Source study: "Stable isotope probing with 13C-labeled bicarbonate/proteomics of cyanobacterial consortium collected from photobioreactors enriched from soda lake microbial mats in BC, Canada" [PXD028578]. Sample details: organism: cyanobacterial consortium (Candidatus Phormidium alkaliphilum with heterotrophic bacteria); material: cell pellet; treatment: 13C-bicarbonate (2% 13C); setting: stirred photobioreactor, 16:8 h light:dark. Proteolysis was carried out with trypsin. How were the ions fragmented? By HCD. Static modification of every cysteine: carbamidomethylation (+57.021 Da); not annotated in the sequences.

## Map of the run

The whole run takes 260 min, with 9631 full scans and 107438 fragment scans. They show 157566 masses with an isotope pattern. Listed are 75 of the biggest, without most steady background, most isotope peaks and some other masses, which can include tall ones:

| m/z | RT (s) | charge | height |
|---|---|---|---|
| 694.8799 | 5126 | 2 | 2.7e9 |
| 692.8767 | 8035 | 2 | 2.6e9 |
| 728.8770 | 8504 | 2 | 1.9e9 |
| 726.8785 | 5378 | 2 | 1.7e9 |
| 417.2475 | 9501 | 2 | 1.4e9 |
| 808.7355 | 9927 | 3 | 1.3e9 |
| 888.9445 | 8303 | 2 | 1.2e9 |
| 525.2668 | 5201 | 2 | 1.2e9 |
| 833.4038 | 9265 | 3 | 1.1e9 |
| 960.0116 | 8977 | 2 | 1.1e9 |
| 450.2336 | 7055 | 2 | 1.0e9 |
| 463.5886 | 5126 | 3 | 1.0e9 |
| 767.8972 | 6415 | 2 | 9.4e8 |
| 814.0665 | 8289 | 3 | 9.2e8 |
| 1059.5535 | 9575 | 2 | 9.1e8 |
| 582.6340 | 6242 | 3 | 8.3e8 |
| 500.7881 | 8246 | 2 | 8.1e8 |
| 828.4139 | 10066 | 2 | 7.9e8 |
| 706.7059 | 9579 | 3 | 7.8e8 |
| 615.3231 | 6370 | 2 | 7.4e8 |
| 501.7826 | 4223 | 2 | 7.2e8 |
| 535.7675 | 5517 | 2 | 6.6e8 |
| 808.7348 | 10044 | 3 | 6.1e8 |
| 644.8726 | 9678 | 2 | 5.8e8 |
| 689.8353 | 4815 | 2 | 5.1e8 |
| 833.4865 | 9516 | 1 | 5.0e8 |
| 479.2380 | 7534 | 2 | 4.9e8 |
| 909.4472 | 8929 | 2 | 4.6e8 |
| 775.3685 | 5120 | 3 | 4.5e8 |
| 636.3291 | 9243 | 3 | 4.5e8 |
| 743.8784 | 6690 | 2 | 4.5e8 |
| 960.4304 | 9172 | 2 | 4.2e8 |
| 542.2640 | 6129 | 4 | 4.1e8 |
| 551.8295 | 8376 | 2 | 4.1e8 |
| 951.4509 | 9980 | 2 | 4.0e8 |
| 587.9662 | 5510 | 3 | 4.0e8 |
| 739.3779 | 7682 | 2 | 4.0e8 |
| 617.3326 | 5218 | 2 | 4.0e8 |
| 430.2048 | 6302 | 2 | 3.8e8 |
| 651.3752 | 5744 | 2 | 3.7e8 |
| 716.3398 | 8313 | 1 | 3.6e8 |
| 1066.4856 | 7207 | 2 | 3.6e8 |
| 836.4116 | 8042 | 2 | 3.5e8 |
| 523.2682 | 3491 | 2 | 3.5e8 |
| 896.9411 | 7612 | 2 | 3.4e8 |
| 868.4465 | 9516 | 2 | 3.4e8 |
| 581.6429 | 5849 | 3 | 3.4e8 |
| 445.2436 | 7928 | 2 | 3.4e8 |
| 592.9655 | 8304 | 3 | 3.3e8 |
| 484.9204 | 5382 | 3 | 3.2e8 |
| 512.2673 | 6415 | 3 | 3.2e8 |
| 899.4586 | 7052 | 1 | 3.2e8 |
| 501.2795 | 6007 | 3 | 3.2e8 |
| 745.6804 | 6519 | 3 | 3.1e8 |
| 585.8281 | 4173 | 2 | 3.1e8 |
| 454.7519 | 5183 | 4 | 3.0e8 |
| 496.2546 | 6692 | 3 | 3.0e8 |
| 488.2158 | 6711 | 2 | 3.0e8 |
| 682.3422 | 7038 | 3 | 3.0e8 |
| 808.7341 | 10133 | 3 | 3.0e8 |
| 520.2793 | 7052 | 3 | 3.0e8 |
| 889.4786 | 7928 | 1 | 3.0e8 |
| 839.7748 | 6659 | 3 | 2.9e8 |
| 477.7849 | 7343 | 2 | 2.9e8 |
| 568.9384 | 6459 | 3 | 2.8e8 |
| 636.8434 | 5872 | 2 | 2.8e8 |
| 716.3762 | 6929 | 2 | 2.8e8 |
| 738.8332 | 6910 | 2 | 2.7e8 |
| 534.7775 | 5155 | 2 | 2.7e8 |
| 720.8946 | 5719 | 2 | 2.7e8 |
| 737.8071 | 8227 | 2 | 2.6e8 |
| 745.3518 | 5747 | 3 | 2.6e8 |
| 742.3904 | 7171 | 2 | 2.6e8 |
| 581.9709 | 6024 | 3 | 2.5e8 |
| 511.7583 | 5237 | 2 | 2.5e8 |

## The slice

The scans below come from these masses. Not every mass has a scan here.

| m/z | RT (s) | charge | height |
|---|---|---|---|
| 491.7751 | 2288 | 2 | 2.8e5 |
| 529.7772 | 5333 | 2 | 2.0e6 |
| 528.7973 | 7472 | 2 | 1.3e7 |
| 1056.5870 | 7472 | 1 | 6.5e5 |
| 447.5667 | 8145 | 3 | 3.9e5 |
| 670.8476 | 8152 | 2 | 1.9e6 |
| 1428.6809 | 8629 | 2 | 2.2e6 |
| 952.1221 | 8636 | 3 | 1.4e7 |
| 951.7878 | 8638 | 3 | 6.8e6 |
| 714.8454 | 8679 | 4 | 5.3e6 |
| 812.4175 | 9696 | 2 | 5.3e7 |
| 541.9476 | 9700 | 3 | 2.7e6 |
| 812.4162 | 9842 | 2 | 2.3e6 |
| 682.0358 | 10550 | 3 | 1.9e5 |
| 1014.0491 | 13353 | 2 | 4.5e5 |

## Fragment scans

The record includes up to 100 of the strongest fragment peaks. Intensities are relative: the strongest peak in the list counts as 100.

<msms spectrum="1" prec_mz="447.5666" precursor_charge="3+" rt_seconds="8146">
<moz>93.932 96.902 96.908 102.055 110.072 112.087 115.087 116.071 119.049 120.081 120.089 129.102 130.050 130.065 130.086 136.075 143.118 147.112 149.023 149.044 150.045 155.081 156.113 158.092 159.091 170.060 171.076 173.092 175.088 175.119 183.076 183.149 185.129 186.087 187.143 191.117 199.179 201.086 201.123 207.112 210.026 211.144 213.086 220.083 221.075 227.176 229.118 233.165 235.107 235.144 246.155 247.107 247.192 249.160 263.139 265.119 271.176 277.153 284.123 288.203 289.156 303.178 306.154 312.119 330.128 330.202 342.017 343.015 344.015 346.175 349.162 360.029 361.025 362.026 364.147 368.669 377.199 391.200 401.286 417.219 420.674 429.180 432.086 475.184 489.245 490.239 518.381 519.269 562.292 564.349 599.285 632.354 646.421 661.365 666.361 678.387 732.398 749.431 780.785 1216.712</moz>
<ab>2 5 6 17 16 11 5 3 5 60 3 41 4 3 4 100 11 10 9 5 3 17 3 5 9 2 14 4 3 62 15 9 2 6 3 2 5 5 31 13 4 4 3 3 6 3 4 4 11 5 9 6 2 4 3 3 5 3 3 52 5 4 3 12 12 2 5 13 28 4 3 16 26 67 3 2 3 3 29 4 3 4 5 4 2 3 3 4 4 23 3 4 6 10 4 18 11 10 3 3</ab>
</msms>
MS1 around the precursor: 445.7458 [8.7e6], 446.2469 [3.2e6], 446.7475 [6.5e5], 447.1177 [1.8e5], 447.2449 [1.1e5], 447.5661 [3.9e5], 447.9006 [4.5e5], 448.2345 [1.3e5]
Matched peaks: 175.119 y1 +R | 288.203 y2 +L | 401.286 y3 +I | 564.349 y4 +Y | 678.387 y5 +N | 749.431 y6 +A | 201.086 b2 +EA | 330.128 b3 +E | 158.092 y1-NH3 | 271.176 y2-NH3 | 661.365 y5-NH3 | 732.398 y6-NH3 | 562.292 y9-NH3^2 | 183.076 b2-H2O | 312.119 b3-H2O | 475.184 b4-H2O | 102.055 a1 | 173.092 a2 | 364.147 int. AEY | 112.087 imm(R-NH3) | 136.075 imm(Y)
Proposed peptide: EAEYVANYILR
Match confidence: confident, 99%

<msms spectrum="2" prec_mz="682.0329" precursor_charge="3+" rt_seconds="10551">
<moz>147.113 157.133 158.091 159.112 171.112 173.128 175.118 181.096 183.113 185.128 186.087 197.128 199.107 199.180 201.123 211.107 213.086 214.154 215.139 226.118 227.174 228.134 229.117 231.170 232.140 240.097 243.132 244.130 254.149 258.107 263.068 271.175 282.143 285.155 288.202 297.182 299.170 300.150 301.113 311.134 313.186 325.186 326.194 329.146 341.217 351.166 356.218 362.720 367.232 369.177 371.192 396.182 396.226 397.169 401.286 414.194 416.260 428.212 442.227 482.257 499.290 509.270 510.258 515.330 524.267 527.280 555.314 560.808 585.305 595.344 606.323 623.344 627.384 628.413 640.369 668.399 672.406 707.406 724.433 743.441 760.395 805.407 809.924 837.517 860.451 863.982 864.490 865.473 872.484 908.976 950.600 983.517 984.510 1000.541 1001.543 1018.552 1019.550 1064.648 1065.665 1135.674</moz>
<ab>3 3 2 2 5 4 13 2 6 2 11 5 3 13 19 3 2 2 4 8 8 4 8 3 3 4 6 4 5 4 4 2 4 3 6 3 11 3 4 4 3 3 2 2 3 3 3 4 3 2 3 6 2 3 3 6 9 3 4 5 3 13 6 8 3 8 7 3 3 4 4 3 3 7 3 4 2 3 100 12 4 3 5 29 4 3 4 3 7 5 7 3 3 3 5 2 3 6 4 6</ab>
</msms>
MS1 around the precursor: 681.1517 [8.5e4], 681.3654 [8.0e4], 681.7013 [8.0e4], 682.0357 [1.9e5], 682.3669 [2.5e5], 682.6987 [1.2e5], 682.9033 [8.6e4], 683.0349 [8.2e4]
Matched peaks: 175.118 y1 +R | 288.202 y2 +L | 416.260 y3 +Q | 515.330 y4 +V | 628.413 y5 +L | 743.441 y6 +D | 872.484 y7 +E | 1000.541 y8 +Q | 227.174 b2 +IL | 356.218 b3 +E | 555.314 b5 +QA | 668.399 b6 +I | 158.091 y1-NH3 | 271.175 y2-NH3 | 983.517 y8-NH3 | 199.180 a2 | 1001.543 y8+i
Proposed peptide: ILEQAIIDM[+15.9949]QEDLVQLR via the M+1 peak
Match confidence: confident, 99%

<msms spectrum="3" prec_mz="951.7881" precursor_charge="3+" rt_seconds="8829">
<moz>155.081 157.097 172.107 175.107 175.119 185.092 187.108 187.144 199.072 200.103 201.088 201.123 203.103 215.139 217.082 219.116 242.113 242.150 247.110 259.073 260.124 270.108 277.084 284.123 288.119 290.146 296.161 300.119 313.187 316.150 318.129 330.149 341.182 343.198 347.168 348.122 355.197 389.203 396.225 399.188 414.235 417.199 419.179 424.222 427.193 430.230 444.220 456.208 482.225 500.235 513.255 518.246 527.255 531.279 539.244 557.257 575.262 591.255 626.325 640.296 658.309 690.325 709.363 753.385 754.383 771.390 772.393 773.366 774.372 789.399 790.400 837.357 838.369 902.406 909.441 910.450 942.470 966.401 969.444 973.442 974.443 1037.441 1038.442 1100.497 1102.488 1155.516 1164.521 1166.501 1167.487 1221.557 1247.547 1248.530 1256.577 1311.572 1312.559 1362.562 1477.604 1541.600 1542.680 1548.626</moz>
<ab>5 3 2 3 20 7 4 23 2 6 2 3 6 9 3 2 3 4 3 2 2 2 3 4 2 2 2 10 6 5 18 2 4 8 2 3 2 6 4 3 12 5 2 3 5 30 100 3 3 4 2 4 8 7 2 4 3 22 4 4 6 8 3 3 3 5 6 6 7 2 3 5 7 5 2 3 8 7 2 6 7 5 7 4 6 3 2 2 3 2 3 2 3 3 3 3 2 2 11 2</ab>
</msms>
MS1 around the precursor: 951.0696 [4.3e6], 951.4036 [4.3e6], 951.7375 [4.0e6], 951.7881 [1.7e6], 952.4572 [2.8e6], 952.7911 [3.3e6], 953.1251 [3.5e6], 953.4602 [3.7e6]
Matched peaks: 430.230 y4 | 531.279 y5 +T | 774.372 y7 +GW | 942.470 y9 +PA | 1102.488 y10 +C | 1542.680 y14 | 215.139 b2 +TL | 343.198 b3 +Q | 414.235 b4 +A | 316.150 y3-NH3 | 1155.516 y20-NH3^2 | 396.225 b4-H2O | 187.144 a2 | 284.123 int. PGE | 313.187 int. LQA
Proposed peptide: TLQAIQYVQEHPDEVCPAGWTPGEK
Match confidence: probable, 90%

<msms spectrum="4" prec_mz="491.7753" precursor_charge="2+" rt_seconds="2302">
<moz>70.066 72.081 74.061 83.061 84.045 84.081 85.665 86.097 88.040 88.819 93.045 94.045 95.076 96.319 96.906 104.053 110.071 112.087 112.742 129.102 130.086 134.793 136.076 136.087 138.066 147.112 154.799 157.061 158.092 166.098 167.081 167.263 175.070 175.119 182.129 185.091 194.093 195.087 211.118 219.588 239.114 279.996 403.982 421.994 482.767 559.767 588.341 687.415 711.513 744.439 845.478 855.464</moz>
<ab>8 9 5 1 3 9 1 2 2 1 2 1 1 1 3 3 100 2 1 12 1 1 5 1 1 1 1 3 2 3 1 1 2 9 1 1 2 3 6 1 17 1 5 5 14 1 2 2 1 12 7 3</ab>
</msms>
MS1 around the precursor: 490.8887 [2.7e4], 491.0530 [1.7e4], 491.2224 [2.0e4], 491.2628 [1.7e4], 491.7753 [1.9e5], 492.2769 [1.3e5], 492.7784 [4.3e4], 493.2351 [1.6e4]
Matched peaks: 175.119 y1 +R | 588.341 y5 | 687.415 y6 +V | 744.439 y7 +G | 845.478 y8 +T | 239.114 b2 +HT | 158.092 y1-NH3 | 211.118 a2 | 482.767 p-H2O^2 | 72.081 imm(V) | 74.061 imm(T) | 84.045 imm(Q-NH3) | 86.097 imm(L/I) | 110.071 imm(H) | 112.087 imm(R-NH3)
Proposed peptide: HTGVQTLAR
Match confidence: confident, 98%

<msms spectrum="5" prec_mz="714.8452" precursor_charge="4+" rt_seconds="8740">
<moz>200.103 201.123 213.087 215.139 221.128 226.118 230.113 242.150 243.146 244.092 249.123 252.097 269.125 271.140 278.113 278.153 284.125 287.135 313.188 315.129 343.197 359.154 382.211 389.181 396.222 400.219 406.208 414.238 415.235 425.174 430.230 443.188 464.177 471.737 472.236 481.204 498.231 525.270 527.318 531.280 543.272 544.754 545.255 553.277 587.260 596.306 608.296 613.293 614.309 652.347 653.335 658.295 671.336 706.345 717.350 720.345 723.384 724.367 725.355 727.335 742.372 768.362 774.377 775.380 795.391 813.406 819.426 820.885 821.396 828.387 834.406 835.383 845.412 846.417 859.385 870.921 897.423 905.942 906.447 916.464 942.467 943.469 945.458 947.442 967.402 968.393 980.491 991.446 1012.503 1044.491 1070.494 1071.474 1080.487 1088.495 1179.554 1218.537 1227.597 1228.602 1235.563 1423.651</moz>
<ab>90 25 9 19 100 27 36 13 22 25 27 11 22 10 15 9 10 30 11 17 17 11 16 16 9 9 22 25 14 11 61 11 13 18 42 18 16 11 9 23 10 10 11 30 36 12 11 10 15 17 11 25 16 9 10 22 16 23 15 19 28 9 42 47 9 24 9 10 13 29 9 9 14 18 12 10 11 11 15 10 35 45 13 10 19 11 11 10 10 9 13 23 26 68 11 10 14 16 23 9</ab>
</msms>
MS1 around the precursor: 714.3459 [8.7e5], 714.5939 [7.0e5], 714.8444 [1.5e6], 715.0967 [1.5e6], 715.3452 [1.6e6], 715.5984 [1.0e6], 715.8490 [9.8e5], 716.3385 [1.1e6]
Matched peaks: 430.230 y4 | 531.280 y5 +T | 717.350 y6 +W | 774.377 y7 +G | 845.412 y8 +A | 942.467 y9 +P | 471.737 y9^2 | 215.139 b2 +TL | 343.197 b3 +Q | 414.238 b4 +A | 527.318 b5 +I | 828.387 y8-NH3 | 396.222 b4-H2O | 947.442 b16-H2O^2 | 472.236 y9^2+i | 775.380 y7+i | 846.417 y8+i | 943.469 y9+i
Proposed peptide: TLQAIQYVQEHPDEVCPAGWTPGEK via the M+3 peak
Match confidence: likely, 75%
Could also be: TLQAIQ[+0.9840]YVQEHPDEVCPAGWTPGEK via the M+2 peak - unlikely, 10%
A deamidated peptide is hard to tell from a heavier isotope of the unmodified one.

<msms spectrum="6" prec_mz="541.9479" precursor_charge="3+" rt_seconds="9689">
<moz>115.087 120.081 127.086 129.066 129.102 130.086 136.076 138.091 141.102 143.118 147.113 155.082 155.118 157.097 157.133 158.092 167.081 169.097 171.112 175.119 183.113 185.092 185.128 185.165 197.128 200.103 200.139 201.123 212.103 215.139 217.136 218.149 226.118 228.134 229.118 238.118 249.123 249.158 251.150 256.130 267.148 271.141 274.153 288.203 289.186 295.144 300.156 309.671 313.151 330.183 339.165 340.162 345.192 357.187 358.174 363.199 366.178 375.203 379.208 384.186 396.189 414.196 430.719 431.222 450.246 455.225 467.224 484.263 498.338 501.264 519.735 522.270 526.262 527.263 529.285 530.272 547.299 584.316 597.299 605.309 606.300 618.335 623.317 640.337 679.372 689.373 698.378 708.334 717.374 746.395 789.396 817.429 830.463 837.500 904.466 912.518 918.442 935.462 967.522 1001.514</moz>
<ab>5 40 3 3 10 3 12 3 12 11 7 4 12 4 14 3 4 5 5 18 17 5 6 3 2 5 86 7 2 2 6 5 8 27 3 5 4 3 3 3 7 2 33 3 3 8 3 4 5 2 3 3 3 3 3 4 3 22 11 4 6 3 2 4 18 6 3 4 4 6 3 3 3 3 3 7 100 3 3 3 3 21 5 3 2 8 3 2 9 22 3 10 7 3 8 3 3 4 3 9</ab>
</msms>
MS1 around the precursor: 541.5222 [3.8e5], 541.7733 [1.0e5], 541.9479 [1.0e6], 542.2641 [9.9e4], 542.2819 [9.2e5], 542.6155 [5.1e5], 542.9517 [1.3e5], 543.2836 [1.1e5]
Matched peaks: 175.119 y1 +R | 379.208 y3 +GF | 450.246 y4 +A | 547.299 y5 +P | 274.153 y5^2 | 618.335 y6 +A | 309.671 y6^2 | 689.373 y7 +A | 345.192 y7^2 | 746.395 y8 +G | 817.429 y9 +A | 904.466 y10 +S | 1001.514 y11 +P | 501.264 y11^2 | 228.134 b2 +NL | 375.203 b3 +F | 522.270 b4 +F | 623.317 b5 +T | 935.462 b9 | 158.092 y1-NH3 | 530.272 y5-NH3 | 358.174 b3-NH3 | 605.309 b5-H2O | 789.396 b7-H2O | 918.442 b9-NH3 | 200.139 a2 | 129.066 int. AG | 141.102 int. AP-CO | 157.097 int. PS-CO | 167.081 int. PS-H2O | 169.097 int. AP | 185.092 int. PS | 200.103 int. AGA | 226.118 int. PAG | 238.118 int. PSA-H2O | 249.123 int. FT | 256.130 int. PSA | 267.148 int. FF-CO | 271.141 int. AGAA | 295.144 int. FF | 313.151 int. PSAG | 384.186 int. PSAGA | 396.189 int. FFT | 455.225 int. PSAGAA | 120.081 imm(F)
Proposed peptide: NLFFTPSAGAAPAGFR
Match confidence: confident, 99%

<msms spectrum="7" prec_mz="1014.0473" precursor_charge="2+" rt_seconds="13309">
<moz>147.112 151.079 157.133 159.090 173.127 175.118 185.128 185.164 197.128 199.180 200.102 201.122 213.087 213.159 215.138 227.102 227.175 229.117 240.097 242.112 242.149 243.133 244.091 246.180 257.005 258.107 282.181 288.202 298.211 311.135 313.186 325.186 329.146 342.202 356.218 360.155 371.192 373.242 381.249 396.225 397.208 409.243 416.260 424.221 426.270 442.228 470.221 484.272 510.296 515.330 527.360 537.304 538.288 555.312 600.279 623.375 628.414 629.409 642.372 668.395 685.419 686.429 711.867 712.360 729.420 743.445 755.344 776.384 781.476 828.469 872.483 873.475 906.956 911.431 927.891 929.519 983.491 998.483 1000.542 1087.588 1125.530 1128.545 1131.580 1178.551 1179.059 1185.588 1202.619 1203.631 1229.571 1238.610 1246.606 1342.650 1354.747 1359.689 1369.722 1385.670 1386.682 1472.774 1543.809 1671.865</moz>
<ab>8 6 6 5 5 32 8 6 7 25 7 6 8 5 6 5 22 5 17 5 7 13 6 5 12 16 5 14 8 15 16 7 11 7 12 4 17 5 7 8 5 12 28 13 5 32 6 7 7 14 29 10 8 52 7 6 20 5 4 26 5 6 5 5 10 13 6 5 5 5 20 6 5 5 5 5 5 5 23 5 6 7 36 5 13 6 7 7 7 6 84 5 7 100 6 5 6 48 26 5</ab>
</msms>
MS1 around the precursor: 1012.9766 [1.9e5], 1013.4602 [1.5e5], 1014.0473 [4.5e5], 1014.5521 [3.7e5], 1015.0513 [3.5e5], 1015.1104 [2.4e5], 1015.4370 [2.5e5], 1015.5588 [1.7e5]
Matched peaks: 175.118 y1 +R | 288.202 y2 +L | 416.260 y3 +Q | 515.330 y4 +V | 628.414 y5 +L | 743.445 y6 +D | 872.483 y7 +E | 1000.542 y8 +Q | 1131.580 y9 +M | 1246.606 y10 +D | 1359.689 y11 +I | 1472.774 y12 +I | 1543.809 y13 +A | 1671.865 y14 +Q | 227.175 b2 +IL | 356.218 b3 +E | 484.272 b4 +Q | 555.312 b5 +A | 668.395 b6 +I | 781.476 b7 +I | 1229.571 y10-NH3 | 537.304 b5-H2O | 538.288 b5-NH3 | 199.180 a2 | 157.133 int. AI-CO | 185.128 int. AI | 185.164 int. LV-CO | 200.102 int. QA | 201.122 int. ID-CO | 213.159 int. LV | 215.138 int. LE-CO | 229.117 int. ID | 240.097 int. EQ-H2O | 242.149 int. QL | 243.133 int. LE | 258.107 int. EQ | 298.211 int. AII | 311.135 int. EQA-H2O | 313.186 int. QAI | 329.146 int. EQA | 342.202 int. IID | 371.192 int. LEQ | 426.270 int. QAII | 442.228 int. LEQA
Proposed peptide: ILEQAIIDMQEDLVQLR
Match confidence: confident, 99%

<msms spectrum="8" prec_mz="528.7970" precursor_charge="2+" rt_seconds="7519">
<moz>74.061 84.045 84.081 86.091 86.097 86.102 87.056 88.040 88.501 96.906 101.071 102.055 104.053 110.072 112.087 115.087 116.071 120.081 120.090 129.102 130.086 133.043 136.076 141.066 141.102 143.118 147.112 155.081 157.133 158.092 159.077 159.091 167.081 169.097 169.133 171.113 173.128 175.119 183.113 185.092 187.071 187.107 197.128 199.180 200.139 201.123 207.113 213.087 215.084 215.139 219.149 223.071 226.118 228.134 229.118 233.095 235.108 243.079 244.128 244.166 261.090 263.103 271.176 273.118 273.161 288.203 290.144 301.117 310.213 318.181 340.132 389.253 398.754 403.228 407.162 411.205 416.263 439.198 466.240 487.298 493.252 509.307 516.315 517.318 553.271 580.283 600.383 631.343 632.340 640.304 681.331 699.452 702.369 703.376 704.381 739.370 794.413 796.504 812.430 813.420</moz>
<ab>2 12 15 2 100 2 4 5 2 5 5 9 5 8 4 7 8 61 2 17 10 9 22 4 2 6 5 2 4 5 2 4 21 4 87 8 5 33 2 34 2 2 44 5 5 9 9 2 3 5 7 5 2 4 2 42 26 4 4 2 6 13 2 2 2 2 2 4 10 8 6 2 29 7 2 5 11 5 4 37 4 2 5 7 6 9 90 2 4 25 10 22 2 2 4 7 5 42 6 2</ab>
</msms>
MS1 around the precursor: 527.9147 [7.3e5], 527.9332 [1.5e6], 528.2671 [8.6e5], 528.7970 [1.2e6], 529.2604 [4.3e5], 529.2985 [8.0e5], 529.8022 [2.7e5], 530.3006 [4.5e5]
Matched peaks: 175.119 y1 +R | 288.203 y2 +I | 416.263 y3 +Q | 487.298 y4 +A | 600.383 y5 +L | 699.452 y6 +V | 796.504 y7 +P | 398.754 y7^2 | 261.090 b2 +EM | 158.092 y1-NH3 | 271.176 y2-NH3 | 243.079 b2-H2O | 340.132 b3-H2O | 439.198 b4-H2O | 102.055 a1 | 233.095 a2 | 310.213 int. PVL | 509.307 int. PVLAQ | 84.045 imm(E-H2O) | 86.097 imm(L/I) | 101.071 imm(Q) | 104.053 imm(M) | 112.087 imm(R-NH3)
Proposed peptide: EMPVLAQIR
Match confidence: confident, 99%

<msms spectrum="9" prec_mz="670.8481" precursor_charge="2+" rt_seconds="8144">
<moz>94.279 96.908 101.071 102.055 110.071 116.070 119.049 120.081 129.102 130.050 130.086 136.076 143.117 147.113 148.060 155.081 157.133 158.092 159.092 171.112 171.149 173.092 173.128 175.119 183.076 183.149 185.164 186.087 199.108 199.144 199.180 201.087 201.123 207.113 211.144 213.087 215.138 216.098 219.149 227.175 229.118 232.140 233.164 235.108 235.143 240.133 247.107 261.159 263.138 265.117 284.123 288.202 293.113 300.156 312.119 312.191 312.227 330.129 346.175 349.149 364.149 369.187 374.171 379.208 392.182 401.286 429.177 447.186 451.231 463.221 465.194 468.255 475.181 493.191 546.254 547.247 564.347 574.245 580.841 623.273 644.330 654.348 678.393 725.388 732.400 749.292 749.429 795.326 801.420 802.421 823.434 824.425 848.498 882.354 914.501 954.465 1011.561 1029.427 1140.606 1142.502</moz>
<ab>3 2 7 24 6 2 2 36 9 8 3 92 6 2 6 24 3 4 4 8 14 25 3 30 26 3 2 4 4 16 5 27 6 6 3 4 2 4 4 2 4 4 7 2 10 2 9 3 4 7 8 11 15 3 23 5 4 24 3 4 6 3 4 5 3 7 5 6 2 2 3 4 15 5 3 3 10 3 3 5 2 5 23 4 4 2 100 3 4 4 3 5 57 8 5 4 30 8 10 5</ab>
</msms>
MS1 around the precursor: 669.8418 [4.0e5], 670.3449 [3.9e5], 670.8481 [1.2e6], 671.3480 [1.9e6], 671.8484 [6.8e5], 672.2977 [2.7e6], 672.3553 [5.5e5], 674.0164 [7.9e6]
Same neutral mass as scan 1, in a different charge state and at about the same time. Shared peaks include that scan's b2, b3, y1, y2, y3, y4, y5 and y6.
Matched peaks: 175.119 y1 +R | 288.202 y2 +L | 401.286 y3 +I | 564.347 y4 +Y | 678.393 y5 +N | 749.429 y6 +A | 848.498 y7 +V | 1011.561 y8 +Y | 1140.606 y9 +E | 201.087 b2 +EA | 330.129 b3 +E | 493.191 b4 +Y | 158.092 y1-NH3 | 732.400 y6-NH3 | 183.076 b2-H2O | 312.119 b3-H2O | 475.181 b4-H2O | 574.245 b5-H2O | 102.055 a1 | 173.092 a2 | 465.194 a4 | 143.117 int. VA-CO | 171.112 int. VA | 186.087 int. AN | 199.180 int. IL-CO | 227.175 int. IL | 235.143 int. YV-CO | 263.138 int. YV | 265.117 int. EY-CO | 293.113 int. EY | 349.149 int. ANY | 364.149 int. AEY | 374.171 int. EYV-H2O | 392.182 int. EYV | 463.221 int. AEYV | 136.076 imm(Y)
Proposed peptide: EAEYVANYILR
Match confidence: confident, 99%

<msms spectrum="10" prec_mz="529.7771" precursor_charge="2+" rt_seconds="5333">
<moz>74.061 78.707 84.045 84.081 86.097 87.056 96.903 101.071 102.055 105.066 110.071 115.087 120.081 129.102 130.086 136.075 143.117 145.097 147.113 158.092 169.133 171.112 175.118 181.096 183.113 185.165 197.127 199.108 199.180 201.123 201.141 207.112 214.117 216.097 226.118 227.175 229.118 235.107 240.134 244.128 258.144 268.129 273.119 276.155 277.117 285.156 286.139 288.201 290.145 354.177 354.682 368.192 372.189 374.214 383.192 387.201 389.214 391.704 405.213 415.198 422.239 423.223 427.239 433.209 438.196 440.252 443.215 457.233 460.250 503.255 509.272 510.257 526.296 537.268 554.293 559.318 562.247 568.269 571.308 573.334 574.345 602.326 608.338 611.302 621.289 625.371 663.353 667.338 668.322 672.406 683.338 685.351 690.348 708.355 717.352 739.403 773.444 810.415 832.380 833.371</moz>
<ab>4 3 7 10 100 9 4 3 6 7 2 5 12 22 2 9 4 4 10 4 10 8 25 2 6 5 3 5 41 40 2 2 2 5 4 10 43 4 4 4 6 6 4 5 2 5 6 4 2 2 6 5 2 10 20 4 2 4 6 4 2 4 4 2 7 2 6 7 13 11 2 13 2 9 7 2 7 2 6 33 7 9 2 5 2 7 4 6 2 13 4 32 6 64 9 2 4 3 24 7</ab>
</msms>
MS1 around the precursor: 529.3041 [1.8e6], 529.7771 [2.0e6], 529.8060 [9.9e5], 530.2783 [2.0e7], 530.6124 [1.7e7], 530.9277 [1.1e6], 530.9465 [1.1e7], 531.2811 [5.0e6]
Matched peaks: 175.118 y1 +R | 374.214 y4 +GAA | 503.255 y5 +E | 602.326 y6 +V | 717.352 y7 +D | 832.380 y8 +D | 227.175 b2 +LL | 457.233 b4 +DD | 158.092 y1-NH3 | 199.180 a2 | 268.129 int. VEG-H2O | 286.139 int. VEG | 84.045 imm(E-H2O) | 86.097 imm(L/I) | 102.055 imm(E)
Proposed peptide: LLDDVEGAAR
Match confidence: confident, 99%
Looks chimeric with: VEVDKNPVPTSFEK (3+), giving 147.113 y1 | 229.118 b2 | 276.155 y2 | 423.223 y3 | 443.215 b4 | 510.257 y4 | 571.308 b5 | 611.302 y5 | 685.351 b6 | 708.355 y6

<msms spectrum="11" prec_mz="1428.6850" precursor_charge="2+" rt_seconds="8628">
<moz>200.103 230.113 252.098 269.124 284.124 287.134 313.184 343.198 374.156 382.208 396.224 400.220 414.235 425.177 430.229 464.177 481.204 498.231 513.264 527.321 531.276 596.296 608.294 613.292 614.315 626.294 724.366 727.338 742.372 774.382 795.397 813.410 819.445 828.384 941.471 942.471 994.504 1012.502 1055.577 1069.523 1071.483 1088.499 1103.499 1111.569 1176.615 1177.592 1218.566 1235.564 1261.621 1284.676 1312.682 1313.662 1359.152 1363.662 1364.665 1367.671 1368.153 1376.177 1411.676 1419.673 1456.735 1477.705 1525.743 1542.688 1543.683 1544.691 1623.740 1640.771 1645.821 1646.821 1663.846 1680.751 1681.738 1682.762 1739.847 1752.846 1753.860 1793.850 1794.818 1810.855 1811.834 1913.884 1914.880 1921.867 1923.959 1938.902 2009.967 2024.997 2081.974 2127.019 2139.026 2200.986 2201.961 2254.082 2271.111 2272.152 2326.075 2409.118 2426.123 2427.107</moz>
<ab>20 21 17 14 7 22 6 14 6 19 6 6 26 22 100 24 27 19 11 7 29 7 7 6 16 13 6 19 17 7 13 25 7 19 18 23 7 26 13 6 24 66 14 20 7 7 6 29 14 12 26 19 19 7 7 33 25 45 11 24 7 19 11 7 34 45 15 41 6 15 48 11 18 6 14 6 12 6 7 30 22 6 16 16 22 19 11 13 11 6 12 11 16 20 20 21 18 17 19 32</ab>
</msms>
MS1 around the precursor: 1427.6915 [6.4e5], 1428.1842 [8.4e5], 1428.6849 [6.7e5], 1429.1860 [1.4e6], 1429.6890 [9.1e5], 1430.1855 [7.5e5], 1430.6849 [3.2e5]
Matched peaks: 430.229 y4 | 531.276 y5 +T | 774.382 y7 +GW | 942.471 y9 +PA | 1542.688 y14 | 343.198 b3 +TLQ | 414.235 b4 +A | 527.321 b5 +I | 513.264 y5-H2O | 828.384 y8-NH3 | 1368.153 y24-NH3^2 | 396.224 b4-H2O | 1543.683 y14+i | 1544.691 y14+2i
Proposed peptide: TLQAIQYVQEHPDEVCPAGWTPGEK via the M+3 peak
Match confidence: possible, 40%
Could also be: TLQAIQYVQ[+0.9840]EHPDEVCPAGWTPGEK via the M+2 peak - unlikely, 25%; TLQAIQ[+0.9840]YVQEHPDEVCPAGWTPGEK via the M+2 peak - unlikely, 10%; anything else - unlikely, 25%
A deamidated peptide is hard to tell from a heavier isotope of the unmodified one.

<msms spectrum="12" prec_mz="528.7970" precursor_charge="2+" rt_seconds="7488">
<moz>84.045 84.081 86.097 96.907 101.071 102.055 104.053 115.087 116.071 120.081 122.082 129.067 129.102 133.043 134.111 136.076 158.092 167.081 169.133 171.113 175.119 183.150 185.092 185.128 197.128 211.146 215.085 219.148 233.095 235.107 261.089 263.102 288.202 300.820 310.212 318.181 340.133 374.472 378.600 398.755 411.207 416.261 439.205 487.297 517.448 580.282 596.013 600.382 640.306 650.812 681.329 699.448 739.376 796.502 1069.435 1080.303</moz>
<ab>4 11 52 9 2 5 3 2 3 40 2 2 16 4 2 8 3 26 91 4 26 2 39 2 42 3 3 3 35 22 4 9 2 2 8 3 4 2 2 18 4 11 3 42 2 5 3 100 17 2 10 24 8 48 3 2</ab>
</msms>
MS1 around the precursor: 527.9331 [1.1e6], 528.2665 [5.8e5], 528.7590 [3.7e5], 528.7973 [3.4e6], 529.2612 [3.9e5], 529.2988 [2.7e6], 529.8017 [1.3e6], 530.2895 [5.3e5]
The same precursor as scan 8. The peaks in common include that scan's y1, y2, y3, y4, y5, y6, y7 and y7^2.
Matched peaks: 175.119 y1 +R | 288.202 y2 +I | 416.261 y3 +Q | 487.297 y4 +A | 600.382 y5 +L | 699.448 y6 +V | 796.502 y7 +P | 398.755 y7^2 | 261.089 b2 +EM | 158.092 y1-NH3 | 340.133 b3-H2O | 439.205 b4-H2O | 102.055 a1 | 233.095 a2 | 169.133 int. PV-CO | 185.128 int. LA | 197.128 int. PV | 310.212 int. PVL | 84.045 imm(E-H2O) | 86.097 imm(L/I) | 101.071 imm(Q) | 104.053 imm(M)
Proposed peptide: EMPVLAQIR
Match confidence: confident, 99%

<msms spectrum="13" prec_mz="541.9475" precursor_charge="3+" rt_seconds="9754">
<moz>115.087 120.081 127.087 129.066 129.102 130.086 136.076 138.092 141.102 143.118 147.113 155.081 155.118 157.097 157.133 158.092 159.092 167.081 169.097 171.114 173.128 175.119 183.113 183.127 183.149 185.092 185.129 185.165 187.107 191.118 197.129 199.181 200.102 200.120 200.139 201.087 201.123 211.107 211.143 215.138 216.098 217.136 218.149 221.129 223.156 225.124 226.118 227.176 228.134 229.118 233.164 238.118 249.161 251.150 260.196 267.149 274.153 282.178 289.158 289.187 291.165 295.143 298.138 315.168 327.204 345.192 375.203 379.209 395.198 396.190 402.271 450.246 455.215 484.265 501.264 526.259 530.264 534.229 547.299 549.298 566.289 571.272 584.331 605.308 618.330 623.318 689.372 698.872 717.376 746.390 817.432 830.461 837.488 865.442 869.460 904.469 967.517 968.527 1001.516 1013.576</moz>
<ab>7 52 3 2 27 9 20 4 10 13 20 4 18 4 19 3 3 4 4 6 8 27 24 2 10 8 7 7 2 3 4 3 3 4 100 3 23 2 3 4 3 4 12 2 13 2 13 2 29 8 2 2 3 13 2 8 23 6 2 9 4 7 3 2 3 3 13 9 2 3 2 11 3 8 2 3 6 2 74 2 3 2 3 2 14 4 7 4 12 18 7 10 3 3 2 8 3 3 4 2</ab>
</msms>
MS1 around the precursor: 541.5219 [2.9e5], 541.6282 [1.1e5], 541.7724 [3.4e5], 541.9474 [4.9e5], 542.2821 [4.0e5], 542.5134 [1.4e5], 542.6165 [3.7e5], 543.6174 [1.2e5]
The same precursor as scan 6. Recurring here: scan 6's y6, y7, y7^2, y8, y9, y10, y11 and y11^2.
Matched peaks: 175.119 y1 +R | 379.209 y3 +GF | 450.246 y4 +A | 547.299 y5 +P | 274.153 y5^2 | 618.330 y6 +A | 689.372 y7 +A | 345.192 y7^2 | 746.390 y8 +G | 817.432 y9 +A | 904.469 y10 +S | 1001.516 y11 +P | 501.264 y11^2 | 228.134 b2 +NL | 375.203 b3 +F | 623.318 b5 +FT | 158.092 y1-NH3 | 211.107 b2-NH3 | 605.308 b5-H2O | 200.139 a2 | 129.066 int. AG | 141.102 int. AP-CO | 157.097 int. PS-CO | 167.081 int. PS-H2O | 169.097 int. AP | 185.092 int. PS | 200.102 int. AGA | 216.098 int. SAG | 226.118 int. PAG | 267.149 int. FF-CO | 295.143 int. FF | 396.190 int. FFT | 120.081 imm(F)
Proposed peptide: NLFFTPSAGAAPAGFR
Match confidence: confident, 99%

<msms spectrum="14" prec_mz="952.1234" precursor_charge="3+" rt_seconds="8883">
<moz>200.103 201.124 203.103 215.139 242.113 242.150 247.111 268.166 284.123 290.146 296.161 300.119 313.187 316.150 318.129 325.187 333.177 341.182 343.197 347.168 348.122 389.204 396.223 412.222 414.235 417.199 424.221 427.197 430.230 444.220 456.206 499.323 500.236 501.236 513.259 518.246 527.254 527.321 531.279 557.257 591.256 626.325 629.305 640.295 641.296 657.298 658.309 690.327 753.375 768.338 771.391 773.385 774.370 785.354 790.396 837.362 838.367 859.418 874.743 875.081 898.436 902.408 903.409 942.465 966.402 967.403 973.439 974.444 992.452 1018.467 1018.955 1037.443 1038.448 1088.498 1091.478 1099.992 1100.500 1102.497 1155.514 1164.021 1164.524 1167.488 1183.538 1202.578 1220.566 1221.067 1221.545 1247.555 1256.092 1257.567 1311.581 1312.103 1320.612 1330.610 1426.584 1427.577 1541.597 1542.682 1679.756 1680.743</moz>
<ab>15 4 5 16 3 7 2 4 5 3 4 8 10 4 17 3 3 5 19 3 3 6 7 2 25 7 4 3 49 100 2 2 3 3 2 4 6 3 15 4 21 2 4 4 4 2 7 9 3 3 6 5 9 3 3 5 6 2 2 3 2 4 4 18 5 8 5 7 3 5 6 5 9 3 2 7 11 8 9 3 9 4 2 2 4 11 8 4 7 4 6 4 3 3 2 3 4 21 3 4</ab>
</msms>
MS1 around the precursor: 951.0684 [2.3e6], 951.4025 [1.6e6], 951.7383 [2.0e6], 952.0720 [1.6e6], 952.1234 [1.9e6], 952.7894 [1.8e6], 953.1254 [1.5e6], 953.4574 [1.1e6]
Matched peaks: 333.177 y3 +GEK | 430.230 y4 +P | 531.279 y5 +T | 774.370 y7 +GW | 942.465 y9 +PA | 1102.497 y10 +C | 1330.610 y12 +EV | 1542.682 y14 +PD | 1679.756 y15 +H | 1018.467 y18^2 +VQE | 1099.992 y19^2 +Y | 1164.021 y20^2 +Q | 1220.566 y21^2 +I | 1256.092 y22^2 +A | 215.139 b2 +TL | 343.197 b3 +Q | 414.235 b4 +A | 527.321 b5 +I | 316.150 y3-NH3 | 412.222 y4-H2O | 513.259 y5-H2O | 657.298 y12-NH3^2 | 1091.478 y19-NH3^2 | 1155.514 y20-NH3^2 | 1247.555 y22-NH3^2 | 325.187 b3-H2O | 396.223 b4-H2O | 753.375 b13-H2O^2 | 499.323 a5 | 284.123 int. PGE | 313.187 int. LQA | 1100.500 y19^2+i | 1164.524 y20^2+i | 1221.067 y21^2+i
Proposed peptide: TLQAIQYVQEHPDEVCPAGWTPGEK via the M+1 peak
Match confidence: confident, 99%

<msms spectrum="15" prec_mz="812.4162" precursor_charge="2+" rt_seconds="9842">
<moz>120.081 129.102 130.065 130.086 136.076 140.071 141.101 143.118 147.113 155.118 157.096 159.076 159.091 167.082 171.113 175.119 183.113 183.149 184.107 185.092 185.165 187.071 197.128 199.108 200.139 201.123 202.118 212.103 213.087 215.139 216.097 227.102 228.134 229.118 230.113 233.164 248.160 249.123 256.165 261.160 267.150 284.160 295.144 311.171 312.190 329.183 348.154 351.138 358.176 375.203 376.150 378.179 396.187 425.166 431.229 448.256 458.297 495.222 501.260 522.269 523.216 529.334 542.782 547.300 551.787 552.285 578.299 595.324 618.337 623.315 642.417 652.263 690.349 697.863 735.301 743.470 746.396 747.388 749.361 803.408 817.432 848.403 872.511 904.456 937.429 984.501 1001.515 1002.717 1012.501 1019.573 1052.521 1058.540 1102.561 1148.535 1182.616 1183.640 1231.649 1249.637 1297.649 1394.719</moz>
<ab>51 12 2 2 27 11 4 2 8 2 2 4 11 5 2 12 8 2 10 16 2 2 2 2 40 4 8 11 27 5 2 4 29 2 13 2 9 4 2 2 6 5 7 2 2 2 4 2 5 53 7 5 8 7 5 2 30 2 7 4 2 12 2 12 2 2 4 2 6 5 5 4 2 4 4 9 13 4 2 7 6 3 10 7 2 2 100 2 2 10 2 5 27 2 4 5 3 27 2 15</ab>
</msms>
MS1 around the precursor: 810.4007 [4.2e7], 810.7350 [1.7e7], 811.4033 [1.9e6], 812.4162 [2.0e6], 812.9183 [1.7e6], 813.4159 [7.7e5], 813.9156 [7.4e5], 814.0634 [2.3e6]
Same neutral mass as scan 13, in a different charge state. Recurring here: that scan's y1, y5, y6, y8, y9, y10, y11 and y11^2.
Matched peaks: 175.119 y1 +R | 547.300 y5 | 618.337 y6 +A | 746.396 y8 +GA | 817.432 y9 +A | 904.456 y10 +S | 1001.515 y11 +P | 501.260 y11^2 | 1102.561 y12 +T | 551.787 y12^2 | 1249.637 y13 +F | 228.134 b2 +NL | 375.203 b3 +F | 522.269 b4 +F | 623.315 b5 +T | 984.501 y11-NH3 | 542.782 y12-H2O^2 | 690.349 y14-NH3^2 | 358.176 b3-NH3 | 200.139 a2 | 595.324 a5 | 803.408 p-H2O^2 | 157.096 int. PS-CO | 159.076 int. SA | 167.082 int. PS-H2O | 171.113 int. TP-CO | 185.092 int. PS | 199.108 int. TP | 216.097 int. SAG | 233.164 int. LF-CO | 249.123 int. FT | 261.160 int. LF | 267.150 int. FF-CO | 295.144 int. FF | 311.171 int. AAPA | 120.081 imm(F) | 552.285 y12^2+i
Proposed peptide: NLFFTPSAGAAPAGFR
Match confidence: confident, 99%

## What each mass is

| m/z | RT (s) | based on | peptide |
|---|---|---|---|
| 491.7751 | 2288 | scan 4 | HTGVQTLAR |
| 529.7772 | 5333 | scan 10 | LLDDVEGAAR |
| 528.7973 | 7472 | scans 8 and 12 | EMPVLAQIR |
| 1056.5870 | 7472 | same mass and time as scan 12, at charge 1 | EMPVLAQIR |
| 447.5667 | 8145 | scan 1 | EAEYVANYILR |
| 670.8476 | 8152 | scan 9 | EAEYVANYILR |
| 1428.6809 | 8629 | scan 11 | TLQAIQYVQEHPDEVCPAGWTPGEK via the M+3 peak (only a guess) |
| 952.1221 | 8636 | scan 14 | TLQAIQYVQEHPDEVCPAGWTPGEK via the M+1 peak |
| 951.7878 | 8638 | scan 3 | TLQAIQYVQEHPDEVCPAGWTPGEK |
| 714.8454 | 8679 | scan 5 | TLQAIQYVQEHPDEVCPAGWTPGEK via the M+3 peak (uncertain) |
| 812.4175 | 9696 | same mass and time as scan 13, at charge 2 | NLFFTPSAGAAPAGFR |
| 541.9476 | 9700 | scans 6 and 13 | NLFFTPSAGAAPAGFR |
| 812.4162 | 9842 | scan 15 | NLFFTPSAGAAPAGFR |
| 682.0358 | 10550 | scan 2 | ILEQAIIDM[+15.9949]QEDLVQLR via the M+1 peak |
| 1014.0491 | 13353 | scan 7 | ILEQAIIDMQEDLVQLR |